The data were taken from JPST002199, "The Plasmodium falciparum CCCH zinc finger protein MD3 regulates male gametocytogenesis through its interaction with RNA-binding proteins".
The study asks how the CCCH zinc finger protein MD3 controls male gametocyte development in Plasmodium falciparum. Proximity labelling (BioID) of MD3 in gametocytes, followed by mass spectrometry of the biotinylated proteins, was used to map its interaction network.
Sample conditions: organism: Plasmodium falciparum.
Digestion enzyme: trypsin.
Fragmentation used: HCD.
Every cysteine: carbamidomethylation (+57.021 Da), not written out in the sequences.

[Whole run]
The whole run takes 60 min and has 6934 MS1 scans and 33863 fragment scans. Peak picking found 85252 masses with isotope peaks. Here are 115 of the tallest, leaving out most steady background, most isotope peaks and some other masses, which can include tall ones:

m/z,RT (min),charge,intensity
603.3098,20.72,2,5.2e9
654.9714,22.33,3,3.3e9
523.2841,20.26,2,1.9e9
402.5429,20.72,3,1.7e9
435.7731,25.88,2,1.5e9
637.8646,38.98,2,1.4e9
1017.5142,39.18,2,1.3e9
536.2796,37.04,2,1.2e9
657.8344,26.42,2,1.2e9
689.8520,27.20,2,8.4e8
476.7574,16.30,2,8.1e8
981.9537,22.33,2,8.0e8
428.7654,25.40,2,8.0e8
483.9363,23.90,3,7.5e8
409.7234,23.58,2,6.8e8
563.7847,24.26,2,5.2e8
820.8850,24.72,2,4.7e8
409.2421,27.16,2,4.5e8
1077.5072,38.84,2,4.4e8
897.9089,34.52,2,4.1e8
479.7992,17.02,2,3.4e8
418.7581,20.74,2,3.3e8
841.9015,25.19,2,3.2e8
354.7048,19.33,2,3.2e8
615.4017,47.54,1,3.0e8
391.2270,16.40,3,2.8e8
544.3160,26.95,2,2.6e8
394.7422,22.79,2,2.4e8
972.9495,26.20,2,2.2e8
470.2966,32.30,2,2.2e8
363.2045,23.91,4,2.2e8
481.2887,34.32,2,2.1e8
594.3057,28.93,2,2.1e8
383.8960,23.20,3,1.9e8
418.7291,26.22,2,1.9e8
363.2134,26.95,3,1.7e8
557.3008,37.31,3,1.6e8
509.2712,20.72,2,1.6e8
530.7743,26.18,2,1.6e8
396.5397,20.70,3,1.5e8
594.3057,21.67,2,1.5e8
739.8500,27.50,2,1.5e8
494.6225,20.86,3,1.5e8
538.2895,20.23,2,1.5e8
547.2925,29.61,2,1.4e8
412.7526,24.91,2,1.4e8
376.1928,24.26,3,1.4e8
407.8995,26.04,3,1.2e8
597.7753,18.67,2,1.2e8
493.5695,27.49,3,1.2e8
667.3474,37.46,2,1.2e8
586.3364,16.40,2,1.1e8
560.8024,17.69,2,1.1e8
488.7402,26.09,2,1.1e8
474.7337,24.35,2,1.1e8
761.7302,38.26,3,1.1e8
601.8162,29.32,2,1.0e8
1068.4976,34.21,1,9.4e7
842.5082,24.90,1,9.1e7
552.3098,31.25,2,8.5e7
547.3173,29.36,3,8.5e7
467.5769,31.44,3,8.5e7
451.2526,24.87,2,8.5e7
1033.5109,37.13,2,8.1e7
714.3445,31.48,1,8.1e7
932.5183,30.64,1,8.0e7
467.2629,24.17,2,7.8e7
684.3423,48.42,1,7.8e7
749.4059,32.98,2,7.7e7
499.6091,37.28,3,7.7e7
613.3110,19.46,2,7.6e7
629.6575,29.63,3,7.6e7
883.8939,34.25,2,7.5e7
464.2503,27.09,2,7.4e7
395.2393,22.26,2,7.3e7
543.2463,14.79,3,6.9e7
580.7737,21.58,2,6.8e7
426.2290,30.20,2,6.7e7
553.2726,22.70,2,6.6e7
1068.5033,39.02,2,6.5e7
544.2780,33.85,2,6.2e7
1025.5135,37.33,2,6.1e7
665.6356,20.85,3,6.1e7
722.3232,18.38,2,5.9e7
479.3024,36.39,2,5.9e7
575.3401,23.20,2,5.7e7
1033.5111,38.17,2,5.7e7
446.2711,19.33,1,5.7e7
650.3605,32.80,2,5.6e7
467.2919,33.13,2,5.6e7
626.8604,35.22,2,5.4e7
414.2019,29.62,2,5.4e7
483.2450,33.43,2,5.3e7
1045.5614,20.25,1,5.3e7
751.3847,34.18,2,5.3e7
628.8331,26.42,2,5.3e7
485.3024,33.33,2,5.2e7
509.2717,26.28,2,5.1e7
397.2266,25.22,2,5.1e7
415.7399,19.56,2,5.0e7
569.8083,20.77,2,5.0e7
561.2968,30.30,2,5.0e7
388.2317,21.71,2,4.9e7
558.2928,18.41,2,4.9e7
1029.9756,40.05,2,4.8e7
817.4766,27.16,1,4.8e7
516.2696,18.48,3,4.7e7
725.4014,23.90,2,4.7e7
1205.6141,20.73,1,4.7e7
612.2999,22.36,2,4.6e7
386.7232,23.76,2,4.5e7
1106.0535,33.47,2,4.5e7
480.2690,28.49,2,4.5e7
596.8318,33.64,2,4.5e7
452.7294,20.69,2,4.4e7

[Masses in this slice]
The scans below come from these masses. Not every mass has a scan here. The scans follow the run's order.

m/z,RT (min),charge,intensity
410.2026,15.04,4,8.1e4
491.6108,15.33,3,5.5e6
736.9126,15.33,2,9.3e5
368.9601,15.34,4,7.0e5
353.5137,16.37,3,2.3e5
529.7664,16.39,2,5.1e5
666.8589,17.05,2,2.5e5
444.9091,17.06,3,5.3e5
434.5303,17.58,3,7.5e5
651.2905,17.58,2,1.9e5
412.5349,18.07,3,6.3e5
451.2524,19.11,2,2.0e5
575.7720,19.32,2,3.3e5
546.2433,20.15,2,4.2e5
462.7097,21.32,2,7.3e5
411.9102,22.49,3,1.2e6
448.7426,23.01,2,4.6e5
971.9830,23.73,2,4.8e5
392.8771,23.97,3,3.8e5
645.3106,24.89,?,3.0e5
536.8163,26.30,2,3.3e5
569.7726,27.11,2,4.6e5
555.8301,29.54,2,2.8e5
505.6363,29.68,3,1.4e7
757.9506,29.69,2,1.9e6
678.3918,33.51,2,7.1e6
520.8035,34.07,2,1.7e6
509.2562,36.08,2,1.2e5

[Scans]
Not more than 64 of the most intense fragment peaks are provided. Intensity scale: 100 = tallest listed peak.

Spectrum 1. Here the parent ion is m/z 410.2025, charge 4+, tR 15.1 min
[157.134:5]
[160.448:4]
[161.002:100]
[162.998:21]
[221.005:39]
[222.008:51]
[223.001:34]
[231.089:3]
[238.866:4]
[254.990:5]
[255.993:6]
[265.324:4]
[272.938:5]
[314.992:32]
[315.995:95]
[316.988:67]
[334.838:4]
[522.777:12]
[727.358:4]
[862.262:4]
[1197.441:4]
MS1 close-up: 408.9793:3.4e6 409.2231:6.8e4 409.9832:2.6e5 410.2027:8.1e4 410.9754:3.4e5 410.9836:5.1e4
Assigned peaks: no ion series assigned
Likeliest peptide: no confident match

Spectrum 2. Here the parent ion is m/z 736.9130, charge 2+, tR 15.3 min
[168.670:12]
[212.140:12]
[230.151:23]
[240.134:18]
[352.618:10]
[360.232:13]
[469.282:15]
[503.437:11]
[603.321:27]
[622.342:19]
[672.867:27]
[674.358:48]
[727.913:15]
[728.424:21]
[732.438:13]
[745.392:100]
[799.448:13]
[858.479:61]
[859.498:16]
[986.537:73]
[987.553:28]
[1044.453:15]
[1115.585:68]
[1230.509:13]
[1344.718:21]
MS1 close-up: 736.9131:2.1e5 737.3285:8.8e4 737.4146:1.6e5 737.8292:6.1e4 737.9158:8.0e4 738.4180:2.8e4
Assigned peaks:
m/z 212.140: b2-H2O
m/z 230.151: b2
m/z 469.282: b4-H2O
m/z 603.321: y7
m/z 622.342: y13++
m/z 672.867: y14++
m/z 674.358: y8
m/z 727.913: p-H2O++
m/z 728.424: b6
m/z 745.392: y9
m/z 858.479: y10
m/z 986.537: y11
m/z 1115.585: y12
m/z 1344.718: y14
Likeliest peptide: KTKEQIAAAAAASGR
Probability correct: 99%

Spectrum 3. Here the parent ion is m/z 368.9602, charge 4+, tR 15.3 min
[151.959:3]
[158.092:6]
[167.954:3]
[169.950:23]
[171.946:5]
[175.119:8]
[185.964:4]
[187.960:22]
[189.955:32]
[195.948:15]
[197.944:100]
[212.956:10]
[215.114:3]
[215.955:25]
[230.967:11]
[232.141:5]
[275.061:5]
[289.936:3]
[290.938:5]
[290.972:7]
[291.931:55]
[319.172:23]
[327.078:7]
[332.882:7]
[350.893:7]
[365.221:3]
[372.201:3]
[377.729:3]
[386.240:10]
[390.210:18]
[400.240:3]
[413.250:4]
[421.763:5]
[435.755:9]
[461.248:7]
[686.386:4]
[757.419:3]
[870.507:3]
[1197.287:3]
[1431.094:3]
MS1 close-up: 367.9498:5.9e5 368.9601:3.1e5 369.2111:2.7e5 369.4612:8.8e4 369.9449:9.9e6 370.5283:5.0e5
Assigned peaks:
m/z 158.092: y1-NH3
m/z 175.119: y1
m/z 215.114: y2-NH3
m/z 232.141: y2
m/z 319.172: y3
m/z 372.201: y4-H2O
m/z 390.210: y4
m/z 400.240: b7++
m/z 435.755: b8++
m/z 461.248: y5
m/z 870.507: b8
Likeliest peptide: KTKEQIAAAAAASGR
Probability correct: 99%

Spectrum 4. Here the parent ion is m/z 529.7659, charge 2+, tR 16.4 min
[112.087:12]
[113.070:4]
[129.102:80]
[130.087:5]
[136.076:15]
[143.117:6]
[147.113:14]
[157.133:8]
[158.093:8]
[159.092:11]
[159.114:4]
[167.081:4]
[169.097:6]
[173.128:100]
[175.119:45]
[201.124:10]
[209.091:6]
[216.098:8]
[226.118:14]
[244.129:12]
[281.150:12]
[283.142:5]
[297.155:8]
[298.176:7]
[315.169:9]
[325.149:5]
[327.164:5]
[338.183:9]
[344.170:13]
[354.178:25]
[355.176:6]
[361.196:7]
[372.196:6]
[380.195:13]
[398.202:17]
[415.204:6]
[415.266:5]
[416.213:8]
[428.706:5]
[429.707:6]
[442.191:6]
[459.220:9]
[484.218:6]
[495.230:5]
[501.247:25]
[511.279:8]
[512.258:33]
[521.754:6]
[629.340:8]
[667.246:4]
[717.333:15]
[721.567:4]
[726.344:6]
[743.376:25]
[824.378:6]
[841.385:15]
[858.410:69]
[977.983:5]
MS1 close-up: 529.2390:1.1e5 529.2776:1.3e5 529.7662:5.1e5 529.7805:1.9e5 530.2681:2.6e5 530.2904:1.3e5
Assigned peaks:
m/z 112.087: R-NH3 immonium
m/z 136.076: Y immonium
m/z 158.093: y1-NH3
m/z 173.128: a2
m/z 175.119: y1
m/z 201.124: b2
m/z 315.169: y4++
m/z 338.183: y2
m/z 372.196: y5++
m/z 429.707: y6++
m/z 484.218: y3-NH3
m/z 501.247: y3
m/z 629.340: y4
m/z 743.376: y5
m/z 841.385: y6-NH3
m/z 858.410: y6
Likeliest peptide: SIDNKYYR
Probability correct: 99%

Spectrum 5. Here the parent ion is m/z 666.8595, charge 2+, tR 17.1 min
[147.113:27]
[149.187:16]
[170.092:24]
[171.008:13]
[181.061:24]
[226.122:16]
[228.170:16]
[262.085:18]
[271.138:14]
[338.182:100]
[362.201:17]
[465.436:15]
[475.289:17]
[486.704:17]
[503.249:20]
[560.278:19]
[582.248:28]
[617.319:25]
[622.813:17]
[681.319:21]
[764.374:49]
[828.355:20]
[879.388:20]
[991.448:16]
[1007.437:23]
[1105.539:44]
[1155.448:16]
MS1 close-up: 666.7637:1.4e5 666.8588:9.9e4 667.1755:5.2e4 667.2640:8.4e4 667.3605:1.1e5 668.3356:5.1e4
Assigned peaks:
m/z 147.113: y1
m/z 228.170: b2
m/z 362.201: y3
m/z 475.289: y4
m/z 617.319: y11++
m/z 764.374: y7
m/z 1105.539: y10
Likeliest peptide: VKNNISSDINTK
Probability correct: 99%

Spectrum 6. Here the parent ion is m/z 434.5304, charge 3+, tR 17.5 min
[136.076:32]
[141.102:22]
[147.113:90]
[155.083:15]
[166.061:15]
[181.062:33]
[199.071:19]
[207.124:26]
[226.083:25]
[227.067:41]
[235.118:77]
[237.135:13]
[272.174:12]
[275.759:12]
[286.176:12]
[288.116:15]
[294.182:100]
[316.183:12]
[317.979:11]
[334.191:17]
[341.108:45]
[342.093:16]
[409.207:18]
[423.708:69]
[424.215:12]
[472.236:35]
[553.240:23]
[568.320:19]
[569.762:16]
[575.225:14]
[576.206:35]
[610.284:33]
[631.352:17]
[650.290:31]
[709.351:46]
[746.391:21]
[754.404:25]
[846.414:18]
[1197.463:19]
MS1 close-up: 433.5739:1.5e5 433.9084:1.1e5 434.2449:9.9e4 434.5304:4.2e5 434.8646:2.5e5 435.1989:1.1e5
Assigned peaks:
m/z 147.113: y1
m/z 207.124: internal PH-CO
m/z 226.083: b2-H2O
m/z 227.067: b2-NH3
m/z 235.118: internal PH
m/z 237.135: internal HV
m/z 288.116: b5-H2O++
m/z 294.182: y2
m/z 341.108: b3-H2O
m/z 342.093: b3-NH3
m/z 409.207: y3
m/z 423.708: y7++
m/z 472.236: y8++
m/z 575.225: b5-H2O
m/z 576.206: b5-NH3
m/z 610.284: y5
m/z 650.290: internal PHVSND
m/z 709.351: y6
m/z 846.414: y7
Likeliest peptide: QDDPHVSNDFK
Probability correct: 99%

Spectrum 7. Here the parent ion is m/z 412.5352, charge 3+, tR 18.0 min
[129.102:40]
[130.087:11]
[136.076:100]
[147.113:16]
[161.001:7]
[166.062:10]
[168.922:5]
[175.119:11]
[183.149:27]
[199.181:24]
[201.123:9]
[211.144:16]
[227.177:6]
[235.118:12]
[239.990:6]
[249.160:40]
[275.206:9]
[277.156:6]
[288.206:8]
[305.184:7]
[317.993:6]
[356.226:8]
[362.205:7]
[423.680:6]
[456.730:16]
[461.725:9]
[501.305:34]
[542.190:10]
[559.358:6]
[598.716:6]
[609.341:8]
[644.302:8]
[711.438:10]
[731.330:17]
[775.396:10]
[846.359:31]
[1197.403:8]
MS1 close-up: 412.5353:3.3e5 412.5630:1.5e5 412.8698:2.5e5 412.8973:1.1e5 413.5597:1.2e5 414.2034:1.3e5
Assigned peaks:
m/z 129.102: y1-H2O
m/z 130.087: y1-NH3
m/z 136.076: Y immonium
m/z 147.113: y1
m/z 201.123: y2-NH3
m/z 249.160: a2
m/z 277.156: b2
m/z 305.184: y3
m/z 423.680: y8++
m/z 644.302: y6
m/z 731.330: y7
m/z 846.359: y8
Likeliest peptide: LYIDSSHDSAK
Probability correct: 99%

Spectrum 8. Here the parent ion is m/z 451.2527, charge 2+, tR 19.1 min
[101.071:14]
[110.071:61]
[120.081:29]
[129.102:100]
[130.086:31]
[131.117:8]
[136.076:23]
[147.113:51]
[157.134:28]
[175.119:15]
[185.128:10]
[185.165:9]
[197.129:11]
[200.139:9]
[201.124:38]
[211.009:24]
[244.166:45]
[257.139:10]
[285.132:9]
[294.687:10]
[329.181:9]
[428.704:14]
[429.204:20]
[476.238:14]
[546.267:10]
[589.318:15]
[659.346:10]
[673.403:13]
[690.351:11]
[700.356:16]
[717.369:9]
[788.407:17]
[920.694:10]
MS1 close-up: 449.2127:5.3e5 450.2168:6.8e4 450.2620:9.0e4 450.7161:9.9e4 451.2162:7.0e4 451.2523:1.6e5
Assigned peaks: no ion series assigned
Likeliest peptide: no reliable match

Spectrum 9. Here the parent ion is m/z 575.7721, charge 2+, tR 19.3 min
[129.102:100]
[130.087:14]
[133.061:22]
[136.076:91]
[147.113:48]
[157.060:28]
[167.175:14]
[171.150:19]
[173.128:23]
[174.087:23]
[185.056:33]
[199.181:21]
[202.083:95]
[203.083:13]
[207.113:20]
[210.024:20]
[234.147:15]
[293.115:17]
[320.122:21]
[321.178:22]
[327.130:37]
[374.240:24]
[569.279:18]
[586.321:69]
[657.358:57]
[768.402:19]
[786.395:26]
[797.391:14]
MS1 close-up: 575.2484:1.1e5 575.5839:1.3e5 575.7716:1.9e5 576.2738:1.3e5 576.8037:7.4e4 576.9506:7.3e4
Assigned peaks:
m/z 129.102: y1-H2O
m/z 130.087: y1-NH3
m/z 136.076: Y immonium
m/z 147.113: y1
m/z 174.087: a2
m/z 185.056: b2-NH3
m/z 202.083: b2
m/z 293.115: internal YE
m/z 327.130: internal PDN
m/z 374.240: y3
m/z 586.321: y5
m/z 657.358: y6
m/z 786.395: y7
Likeliest peptide: SNYEAPDNIK
Probability correct: 99%

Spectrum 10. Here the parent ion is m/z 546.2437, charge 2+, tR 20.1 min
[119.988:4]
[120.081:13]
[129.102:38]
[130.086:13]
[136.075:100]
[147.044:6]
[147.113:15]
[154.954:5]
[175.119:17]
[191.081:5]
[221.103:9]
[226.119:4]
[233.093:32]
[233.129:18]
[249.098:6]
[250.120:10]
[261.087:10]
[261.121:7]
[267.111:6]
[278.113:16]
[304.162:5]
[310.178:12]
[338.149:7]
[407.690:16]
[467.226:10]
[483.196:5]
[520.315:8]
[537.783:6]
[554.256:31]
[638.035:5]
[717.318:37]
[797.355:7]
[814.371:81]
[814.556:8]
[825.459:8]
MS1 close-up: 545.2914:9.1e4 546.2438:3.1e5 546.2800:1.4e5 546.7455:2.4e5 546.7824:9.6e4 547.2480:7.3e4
Assigned peaks:
m/z 136.075: Y immonium
m/z 175.119: y1
m/z 233.129: internal PY-CO
m/z 250.120: a2
m/z 261.087: b2-NH3
m/z 261.121: internal PY
m/z 278.113: b2
m/z 304.162: y2
m/z 407.690: y6++
m/z 467.226: y3
m/z 554.256: y4
m/z 717.318: y5
m/z 814.371: y6
Likeliest peptide: YNPYSYER
Probability correct: 99%

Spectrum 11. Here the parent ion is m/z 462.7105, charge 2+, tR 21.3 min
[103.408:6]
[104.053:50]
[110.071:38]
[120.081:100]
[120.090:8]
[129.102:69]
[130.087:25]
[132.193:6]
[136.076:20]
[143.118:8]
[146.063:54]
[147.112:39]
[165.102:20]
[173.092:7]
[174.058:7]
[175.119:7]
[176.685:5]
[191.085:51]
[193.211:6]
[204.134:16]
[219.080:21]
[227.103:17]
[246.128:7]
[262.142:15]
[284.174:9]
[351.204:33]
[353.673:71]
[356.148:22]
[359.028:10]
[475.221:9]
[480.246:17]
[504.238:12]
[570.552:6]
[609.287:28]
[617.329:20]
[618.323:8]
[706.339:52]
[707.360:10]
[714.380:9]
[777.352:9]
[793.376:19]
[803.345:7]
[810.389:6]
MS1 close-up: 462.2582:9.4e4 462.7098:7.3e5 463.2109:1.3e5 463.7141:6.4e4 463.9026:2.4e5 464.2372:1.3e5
Assigned peaks:
m/z 104.053: M immonium
m/z 120.081: F immonium
m/z 129.102: y1-H2O
m/z 130.087: y1-NH3
m/z 147.112: y1
m/z 191.085: a2
m/z 204.134: y2
m/z 219.080: b2
m/z 227.103: internal PE
m/z 351.204: y3
m/z 353.673: y6++
m/z 356.148: internal PEE
m/z 480.246: y4
m/z 609.287: y5
m/z 706.339: y6
m/z 793.376: y7
Likeliest peptide: MSPEEFGK
Probability correct: 99%

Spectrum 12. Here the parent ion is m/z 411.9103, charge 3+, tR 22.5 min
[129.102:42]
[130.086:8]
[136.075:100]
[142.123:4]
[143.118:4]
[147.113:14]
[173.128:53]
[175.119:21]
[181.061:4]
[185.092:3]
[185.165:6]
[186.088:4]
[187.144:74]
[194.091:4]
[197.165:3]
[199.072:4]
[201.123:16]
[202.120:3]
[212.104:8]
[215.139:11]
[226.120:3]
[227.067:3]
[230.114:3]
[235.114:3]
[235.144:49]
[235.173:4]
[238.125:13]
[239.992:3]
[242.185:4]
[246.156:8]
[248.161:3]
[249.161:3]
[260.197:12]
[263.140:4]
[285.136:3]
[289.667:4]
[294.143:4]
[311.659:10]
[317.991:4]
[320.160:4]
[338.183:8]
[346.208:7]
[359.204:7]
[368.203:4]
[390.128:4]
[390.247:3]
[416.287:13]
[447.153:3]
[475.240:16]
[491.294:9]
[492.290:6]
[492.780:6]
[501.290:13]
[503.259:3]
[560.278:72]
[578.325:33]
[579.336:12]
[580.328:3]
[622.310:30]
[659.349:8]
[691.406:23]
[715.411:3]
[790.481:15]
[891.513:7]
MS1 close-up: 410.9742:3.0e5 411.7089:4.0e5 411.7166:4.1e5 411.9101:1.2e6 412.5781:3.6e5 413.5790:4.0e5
Assigned peaks:
m/z 175.119: y1
m/z 187.144: a2
m/z 215.139: b2
m/z 289.667: y5++
m/z 346.208: y6++
m/z 390.247: y3
m/z 491.294: y4
m/z 501.290: y9-H2O++
m/z 578.325: y5
m/z 691.406: y6
m/z 790.481: y7
m/z 891.513: y8
Likeliest peptide: TLQTVLSTSKR
Probability correct: 99%

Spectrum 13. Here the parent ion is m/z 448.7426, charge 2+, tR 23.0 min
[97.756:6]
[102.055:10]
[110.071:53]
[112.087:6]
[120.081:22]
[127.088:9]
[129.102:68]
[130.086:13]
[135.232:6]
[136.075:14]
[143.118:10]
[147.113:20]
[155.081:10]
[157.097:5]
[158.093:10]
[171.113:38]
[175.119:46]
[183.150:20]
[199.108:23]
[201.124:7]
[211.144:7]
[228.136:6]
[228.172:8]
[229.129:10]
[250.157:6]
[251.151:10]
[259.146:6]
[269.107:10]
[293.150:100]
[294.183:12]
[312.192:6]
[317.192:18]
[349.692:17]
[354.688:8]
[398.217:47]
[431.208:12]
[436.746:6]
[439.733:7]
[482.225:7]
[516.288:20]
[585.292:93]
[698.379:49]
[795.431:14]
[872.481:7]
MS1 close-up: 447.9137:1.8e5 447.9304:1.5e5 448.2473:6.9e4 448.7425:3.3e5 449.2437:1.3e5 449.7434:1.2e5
Assigned peaks:
m/z 110.071: H immonium
m/z 112.087: R-NH3 immonium
m/z 158.093: y1-NH3
m/z 171.113: a2
m/z 175.119: y1
m/z 183.150: internal PL-CO
m/z 199.108: b2
m/z 211.144: internal PL
m/z 229.129: y2-NH3
m/z 251.151: internal LH
m/z 269.107: internal HM
m/z 293.150: y5++
m/z 294.183: b3-H2O
m/z 312.192: b3
m/z 317.192: y3
m/z 349.692: y6++
m/z 398.217: y7++
m/z 431.208: y4-NH3
m/z 439.733: p-H2O++
m/z 585.292: y5
m/z 698.379: y6
m/z 795.431: y7
Likeliest peptide: TPLHMAAR
Probability correct: 98%

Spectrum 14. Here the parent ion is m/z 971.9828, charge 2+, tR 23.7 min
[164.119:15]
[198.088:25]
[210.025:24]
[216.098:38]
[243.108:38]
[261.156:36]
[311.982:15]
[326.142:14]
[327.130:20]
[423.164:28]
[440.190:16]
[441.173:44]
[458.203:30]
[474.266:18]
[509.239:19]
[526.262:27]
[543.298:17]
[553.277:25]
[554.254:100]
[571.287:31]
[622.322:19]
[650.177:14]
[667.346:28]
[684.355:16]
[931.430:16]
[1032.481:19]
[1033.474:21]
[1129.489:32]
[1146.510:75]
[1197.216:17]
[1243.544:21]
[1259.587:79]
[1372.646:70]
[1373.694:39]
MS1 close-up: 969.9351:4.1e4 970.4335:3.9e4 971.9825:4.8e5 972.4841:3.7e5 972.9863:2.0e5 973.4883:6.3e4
Assigned peaks:
m/z 198.088: internal NT-H2O
m/z 216.098: internal NT
m/z 243.108: b2
m/z 261.156: y2
m/z 326.142: b3-H2O
m/z 327.130: b3-NH3
m/z 440.190: b4-H2O
m/z 441.173: b4-NH3
m/z 458.203: b4
m/z 474.266: y4
m/z 553.277: b5-H2O
m/z 554.254: b5-NH3
m/z 571.287: b5
m/z 667.346: b6-NH3
m/z 684.355: b6
m/z 931.430: y8
m/z 1032.481: y9
m/z 1129.489: y10-NH3
m/z 1146.510: y10
m/z 1259.587: y11
Likeliest peptide: QNTNIIINTNNNDNVNK
Probability correct: 99%

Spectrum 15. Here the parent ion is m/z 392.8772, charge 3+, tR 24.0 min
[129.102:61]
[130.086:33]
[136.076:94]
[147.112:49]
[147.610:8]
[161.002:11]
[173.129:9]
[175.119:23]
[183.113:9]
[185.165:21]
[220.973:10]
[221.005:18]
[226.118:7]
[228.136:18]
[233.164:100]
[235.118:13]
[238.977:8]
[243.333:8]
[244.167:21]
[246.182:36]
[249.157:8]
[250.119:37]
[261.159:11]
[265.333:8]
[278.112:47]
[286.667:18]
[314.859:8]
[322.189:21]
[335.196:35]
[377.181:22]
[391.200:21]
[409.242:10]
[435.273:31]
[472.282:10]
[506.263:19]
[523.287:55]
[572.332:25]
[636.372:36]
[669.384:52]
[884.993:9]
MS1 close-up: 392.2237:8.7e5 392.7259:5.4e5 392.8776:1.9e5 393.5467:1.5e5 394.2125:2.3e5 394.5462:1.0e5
Assigned peaks:
m/z 136.076: Y immonium
m/z 175.119: y1
m/z 226.118: b2-H2O
m/z 286.667: y4++
m/z 322.189: y2
m/z 335.196: y5++
m/z 435.273: y3
m/z 572.332: y4
m/z 669.384: y5
Likeliest peptide: KDTYPHLFR
Probability correct: 99%

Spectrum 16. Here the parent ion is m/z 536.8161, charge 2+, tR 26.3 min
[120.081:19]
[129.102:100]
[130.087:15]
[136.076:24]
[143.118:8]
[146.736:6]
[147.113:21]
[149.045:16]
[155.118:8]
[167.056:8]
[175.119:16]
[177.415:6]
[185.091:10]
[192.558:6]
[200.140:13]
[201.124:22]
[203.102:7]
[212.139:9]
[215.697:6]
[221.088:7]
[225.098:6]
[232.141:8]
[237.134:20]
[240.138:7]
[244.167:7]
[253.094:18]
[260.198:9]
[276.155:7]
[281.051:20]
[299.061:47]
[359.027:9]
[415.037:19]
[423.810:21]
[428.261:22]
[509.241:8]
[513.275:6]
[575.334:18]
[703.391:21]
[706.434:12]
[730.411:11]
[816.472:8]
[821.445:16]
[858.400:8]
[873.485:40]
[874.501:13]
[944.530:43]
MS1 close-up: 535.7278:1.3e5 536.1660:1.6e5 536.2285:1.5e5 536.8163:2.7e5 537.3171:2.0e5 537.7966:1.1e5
Assigned peaks:
m/z 120.081: F immonium
m/z 175.119: y1
m/z 200.140: b2
m/z 232.141: y2
m/z 240.138: b3-NH3
m/z 428.261: y4
m/z 575.334: y5
m/z 703.391: y6
m/z 816.472: y7
m/z 873.485: y8
m/z 944.530: y9
Likeliest peptide: KAGLQFPVGR
Probability correct: 99%

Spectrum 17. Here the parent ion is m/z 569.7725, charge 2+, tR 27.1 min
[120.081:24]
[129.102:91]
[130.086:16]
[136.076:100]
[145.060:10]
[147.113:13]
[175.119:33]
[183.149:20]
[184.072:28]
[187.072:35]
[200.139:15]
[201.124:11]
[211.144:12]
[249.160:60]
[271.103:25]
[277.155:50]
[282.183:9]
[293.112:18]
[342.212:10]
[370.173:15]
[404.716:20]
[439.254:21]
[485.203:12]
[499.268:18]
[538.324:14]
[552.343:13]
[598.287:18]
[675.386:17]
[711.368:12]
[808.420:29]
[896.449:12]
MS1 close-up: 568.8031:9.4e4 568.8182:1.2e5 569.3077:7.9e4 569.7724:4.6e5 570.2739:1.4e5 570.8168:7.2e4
Assigned peaks:
m/z 145.060: b2
m/z 184.072: b3-H2O
m/z 271.103: y2
m/z 370.173: y3
m/z 404.716: y7++
m/z 439.254: internal PLID
m/z 485.203: y4
m/z 538.324: internal PLIDV
m/z 598.287: y5
m/z 675.386: internal PLIDVH
m/z 711.368: y6
m/z 808.420: y7
Likeliest peptide: GSGEPLIDVHD
Probability correct: 99%

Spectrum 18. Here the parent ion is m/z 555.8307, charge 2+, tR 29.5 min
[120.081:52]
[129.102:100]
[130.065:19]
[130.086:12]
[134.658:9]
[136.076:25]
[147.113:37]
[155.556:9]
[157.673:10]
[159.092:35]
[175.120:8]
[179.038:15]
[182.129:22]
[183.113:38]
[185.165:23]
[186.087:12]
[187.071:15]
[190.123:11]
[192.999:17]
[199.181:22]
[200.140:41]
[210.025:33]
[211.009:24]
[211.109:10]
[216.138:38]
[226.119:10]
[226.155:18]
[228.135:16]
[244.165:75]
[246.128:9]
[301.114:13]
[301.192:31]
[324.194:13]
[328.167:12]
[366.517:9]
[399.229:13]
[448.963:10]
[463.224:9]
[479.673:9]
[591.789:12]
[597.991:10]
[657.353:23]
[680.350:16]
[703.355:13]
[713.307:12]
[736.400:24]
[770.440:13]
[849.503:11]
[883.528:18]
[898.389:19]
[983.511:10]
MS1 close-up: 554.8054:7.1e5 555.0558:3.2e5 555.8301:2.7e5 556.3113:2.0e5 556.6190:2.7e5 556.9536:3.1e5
Assigned peaks:
m/z 129.102: y1-H2O
m/z 130.086: y1-NH3
m/z 147.113: y1
m/z 200.140: a2
m/z 211.109: b2-NH3
m/z 226.155: y2-H2O
m/z 228.135: b2
m/z 244.165: y2
m/z 301.114: internal GDQ
m/z 324.194: b3-NH3
m/z 657.353: y6
m/z 736.400: b7-H2O
m/z 770.440: y7
m/z 883.528: y8
Likeliest peptide: QVLLGDQIPK
Probability correct: 90%

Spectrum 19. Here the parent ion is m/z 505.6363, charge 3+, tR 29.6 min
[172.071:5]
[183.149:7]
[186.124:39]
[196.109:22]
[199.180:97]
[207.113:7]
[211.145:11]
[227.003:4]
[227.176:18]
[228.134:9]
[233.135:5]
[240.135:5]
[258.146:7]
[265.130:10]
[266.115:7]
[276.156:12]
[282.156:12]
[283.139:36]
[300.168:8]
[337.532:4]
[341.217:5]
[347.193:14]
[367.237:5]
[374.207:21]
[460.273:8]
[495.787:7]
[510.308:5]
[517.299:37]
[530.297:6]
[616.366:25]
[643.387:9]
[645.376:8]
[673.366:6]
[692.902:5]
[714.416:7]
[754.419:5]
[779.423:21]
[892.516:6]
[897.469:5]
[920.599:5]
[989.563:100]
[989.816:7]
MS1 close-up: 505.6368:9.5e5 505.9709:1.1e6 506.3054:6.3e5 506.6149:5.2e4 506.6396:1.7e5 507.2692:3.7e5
Assigned peaks:
m/z 172.071: internal NG
m/z 183.149: internal PL-CO
m/z 186.124: internal GK
m/z 199.180: a2
m/z 211.145: internal PL
m/z 227.176: b2
m/z 228.134: internal IN
m/z 258.146: y2-H2O
m/z 276.156: y2
m/z 300.168: y6-NH3++
m/z 341.217: b3
m/z 347.193: y3
m/z 374.207: internal PLY
m/z 460.273: y4
m/z 517.299: y5
m/z 530.297: internal PLYVG
m/z 616.366: y6
m/z 692.902: y13-NH3++
m/z 779.423: y7
m/z 892.516: y8
m/z 989.563: y9
Likeliest peptide: IINGKPLYVGLAEK
Probability correct: 99%

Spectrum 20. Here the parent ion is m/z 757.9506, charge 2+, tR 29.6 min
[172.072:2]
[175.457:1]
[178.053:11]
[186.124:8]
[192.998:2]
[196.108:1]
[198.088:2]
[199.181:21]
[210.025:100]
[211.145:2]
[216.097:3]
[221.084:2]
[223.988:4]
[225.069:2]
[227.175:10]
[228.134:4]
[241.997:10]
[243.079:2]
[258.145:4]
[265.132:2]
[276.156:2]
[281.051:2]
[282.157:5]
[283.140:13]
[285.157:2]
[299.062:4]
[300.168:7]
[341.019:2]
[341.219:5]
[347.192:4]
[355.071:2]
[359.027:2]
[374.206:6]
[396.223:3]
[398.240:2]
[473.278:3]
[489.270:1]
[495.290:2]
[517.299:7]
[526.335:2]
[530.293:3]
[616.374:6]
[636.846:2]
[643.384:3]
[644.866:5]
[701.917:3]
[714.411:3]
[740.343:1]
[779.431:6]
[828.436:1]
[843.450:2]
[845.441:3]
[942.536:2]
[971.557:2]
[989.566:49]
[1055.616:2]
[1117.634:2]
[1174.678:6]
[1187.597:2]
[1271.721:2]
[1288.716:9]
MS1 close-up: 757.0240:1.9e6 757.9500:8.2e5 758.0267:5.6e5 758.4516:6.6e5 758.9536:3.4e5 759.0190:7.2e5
Same neutral mass as scan 19, in a different charge state and at about the same time. Shared peaks include scan 19's b2, b3, y2, y3, y5, y6, y7 and y9.
Assigned peaks:
m/z 199.181: a2
m/z 227.175: b2
m/z 258.145: y2-H2O
m/z 276.156: y2
m/z 285.157: internal ING
m/z 300.168: internal NGK
m/z 341.219: b3
m/z 347.192: y3
m/z 374.206: internal PLY
m/z 398.240: b4
m/z 473.278: internal PLYV
m/z 495.290: y9++
m/z 517.299: y5
m/z 526.335: b5
m/z 616.374: y6
m/z 643.384: internal PLYVGL
m/z 644.866: y12++
m/z 779.431: y7
m/z 971.557: y9-H2O
m/z 989.566: y9
m/z 1055.616: b10
m/z 1174.678: y11
m/z 1288.716: y12
Likeliest peptide: IINGKPLYVGLAEK
Probability correct: 99%

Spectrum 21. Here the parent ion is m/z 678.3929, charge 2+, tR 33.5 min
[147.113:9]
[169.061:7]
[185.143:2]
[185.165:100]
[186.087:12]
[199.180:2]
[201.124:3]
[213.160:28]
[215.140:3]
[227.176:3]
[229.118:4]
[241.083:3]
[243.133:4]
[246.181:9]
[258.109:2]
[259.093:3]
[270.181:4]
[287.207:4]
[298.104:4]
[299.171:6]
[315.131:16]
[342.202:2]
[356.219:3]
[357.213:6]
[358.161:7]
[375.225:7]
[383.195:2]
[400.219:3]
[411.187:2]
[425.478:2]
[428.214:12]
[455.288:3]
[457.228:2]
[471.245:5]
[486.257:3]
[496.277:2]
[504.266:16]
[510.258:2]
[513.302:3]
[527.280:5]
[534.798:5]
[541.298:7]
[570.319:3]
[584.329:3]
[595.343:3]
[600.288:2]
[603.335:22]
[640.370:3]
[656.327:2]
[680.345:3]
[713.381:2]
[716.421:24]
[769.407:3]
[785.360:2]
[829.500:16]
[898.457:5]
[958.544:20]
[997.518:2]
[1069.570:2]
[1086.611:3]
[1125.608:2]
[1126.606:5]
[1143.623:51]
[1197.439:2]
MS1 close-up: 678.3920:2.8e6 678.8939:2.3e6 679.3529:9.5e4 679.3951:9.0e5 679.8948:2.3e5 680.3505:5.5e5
Assigned peaks:
m/z 147.113: y1
m/z 185.165: a2
m/z 186.087: internal GQ
m/z 199.180: internal II-CO
m/z 201.124: internal VE-CO
m/z 213.160: b2
m/z 215.140: internal EI-CO
m/z 227.176: internal II
m/z 229.118: internal VE
m/z 241.083: internal EE-H2O
m/z 243.133: internal EI
m/z 246.181: y2
m/z 258.109: internal QE
m/z 259.093: internal EE
m/z 270.181: b3
m/z 299.171: internal IGQ
m/z 315.131: internal GQE
m/z 342.202: internal IVE
m/z 356.219: internal EII
m/z 357.213: y3-H2O
m/z 358.161: internal VEE
m/z 375.225: y3
m/z 428.214: internal IGQE
m/z 455.288: internal EIIV
m/z 457.228: internal VEEV
m/z 471.245: internal IVEE
m/z 486.257: y4-H2O
m/z 504.266: y4
m/z 510.258: b5-NH3
m/z 527.280: b5
m/z 534.798: y9-H2O++
m/z 603.335: y5
m/z 640.370: b6
m/z 716.421: y6
m/z 829.500: y7
m/z 958.544: y8
m/z 1069.570: y9-NH3
m/z 1086.611: y9
m/z 1125.608: y10-H2O
m/z 1126.606: y10-NH3
m/z 1143.623: y10
Likeliest peptide: VIGQEIIVEEVK
Probability correct: 99%

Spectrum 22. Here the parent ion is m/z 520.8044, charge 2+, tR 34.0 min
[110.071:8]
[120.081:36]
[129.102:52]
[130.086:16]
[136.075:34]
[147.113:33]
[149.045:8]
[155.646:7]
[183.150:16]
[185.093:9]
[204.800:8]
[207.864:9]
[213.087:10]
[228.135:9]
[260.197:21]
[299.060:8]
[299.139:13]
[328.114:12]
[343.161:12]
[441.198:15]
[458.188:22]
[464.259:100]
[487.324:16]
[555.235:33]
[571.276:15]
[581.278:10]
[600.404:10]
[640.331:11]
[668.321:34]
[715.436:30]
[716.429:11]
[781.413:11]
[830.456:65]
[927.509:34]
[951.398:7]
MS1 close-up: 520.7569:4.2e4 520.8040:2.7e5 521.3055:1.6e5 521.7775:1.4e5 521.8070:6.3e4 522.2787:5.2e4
Assigned peaks:
m/z 129.102: y1-H2O
m/z 130.086: y1-NH3
m/z 147.113: y1
m/z 183.150: a2
m/z 185.093: internal PD-CO
m/z 213.087: internal PD
m/z 228.135: internal IN
m/z 260.197: y2
m/z 328.114: internal PDD
m/z 343.161: internal DIN
m/z 441.198: b4
m/z 458.188: internal DDIN
m/z 464.259: y8++
m/z 487.324: y4
m/z 600.404: y5
m/z 640.331: a6
m/z 668.321: b6
m/z 715.436: y6
m/z 781.413: b7
m/z 830.456: y7
m/z 927.509: y8
Likeliest peptide: LPDDINILK
Probability correct: 99%

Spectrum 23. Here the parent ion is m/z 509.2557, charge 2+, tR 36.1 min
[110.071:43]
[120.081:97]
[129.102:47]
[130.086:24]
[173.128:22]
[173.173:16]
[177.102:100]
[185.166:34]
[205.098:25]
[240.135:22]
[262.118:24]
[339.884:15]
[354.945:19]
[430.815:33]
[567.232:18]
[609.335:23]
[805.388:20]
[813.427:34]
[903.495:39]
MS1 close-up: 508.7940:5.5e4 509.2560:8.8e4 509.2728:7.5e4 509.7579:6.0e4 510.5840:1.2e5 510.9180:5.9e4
Assigned peaks:
m/z 120.081: F immonium
m/z 129.102: y1-H2O
m/z 130.086: y1-NH3
m/z 177.102: a2
m/z 205.098: b2
m/z 262.118: b3
m/z 609.335: y5
m/z 813.427: y7
Likeliest peptide: GFGFVSFEK
Probability correct: 90%

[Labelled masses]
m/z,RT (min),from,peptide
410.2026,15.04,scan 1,unlabelled
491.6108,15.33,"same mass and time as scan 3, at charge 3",KTKEQIAAAAAASGR
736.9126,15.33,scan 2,KTKEQIAAAAAASGR
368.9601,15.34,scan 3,KTKEQIAAAAAASGR
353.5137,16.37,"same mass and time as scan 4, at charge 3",SIDNKYYR
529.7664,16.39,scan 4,SIDNKYYR
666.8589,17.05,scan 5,VKNNISSDINTK
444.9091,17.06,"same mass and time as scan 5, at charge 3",VKNNISSDINTK
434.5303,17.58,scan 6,QDDPHVSNDFK
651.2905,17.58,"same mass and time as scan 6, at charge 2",QDDPHVSNDFK
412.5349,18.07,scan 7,LYIDSSHDSAK
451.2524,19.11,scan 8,unlabelled
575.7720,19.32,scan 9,SNYEAPDNIK
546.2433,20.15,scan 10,YNPYSYER
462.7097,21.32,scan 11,MSPEEFGK
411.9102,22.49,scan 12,TLQTVLSTSKR
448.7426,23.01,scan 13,TPLHMAAR
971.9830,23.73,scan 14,QNTNIIINTNNNDNVNK
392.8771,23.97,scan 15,KDTYPHLFR
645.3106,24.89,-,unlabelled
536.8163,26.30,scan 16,KAGLQFPVGR
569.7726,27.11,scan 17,GSGEPLIDVHD
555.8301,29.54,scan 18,QVLLGDQIPK
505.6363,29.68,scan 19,IINGKPLYVGLAEK
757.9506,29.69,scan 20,IINGKPLYVGLAEK
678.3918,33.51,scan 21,VIGQEIIVEEVK
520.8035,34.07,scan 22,LPDDINILK
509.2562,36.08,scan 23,GFGFVSFEK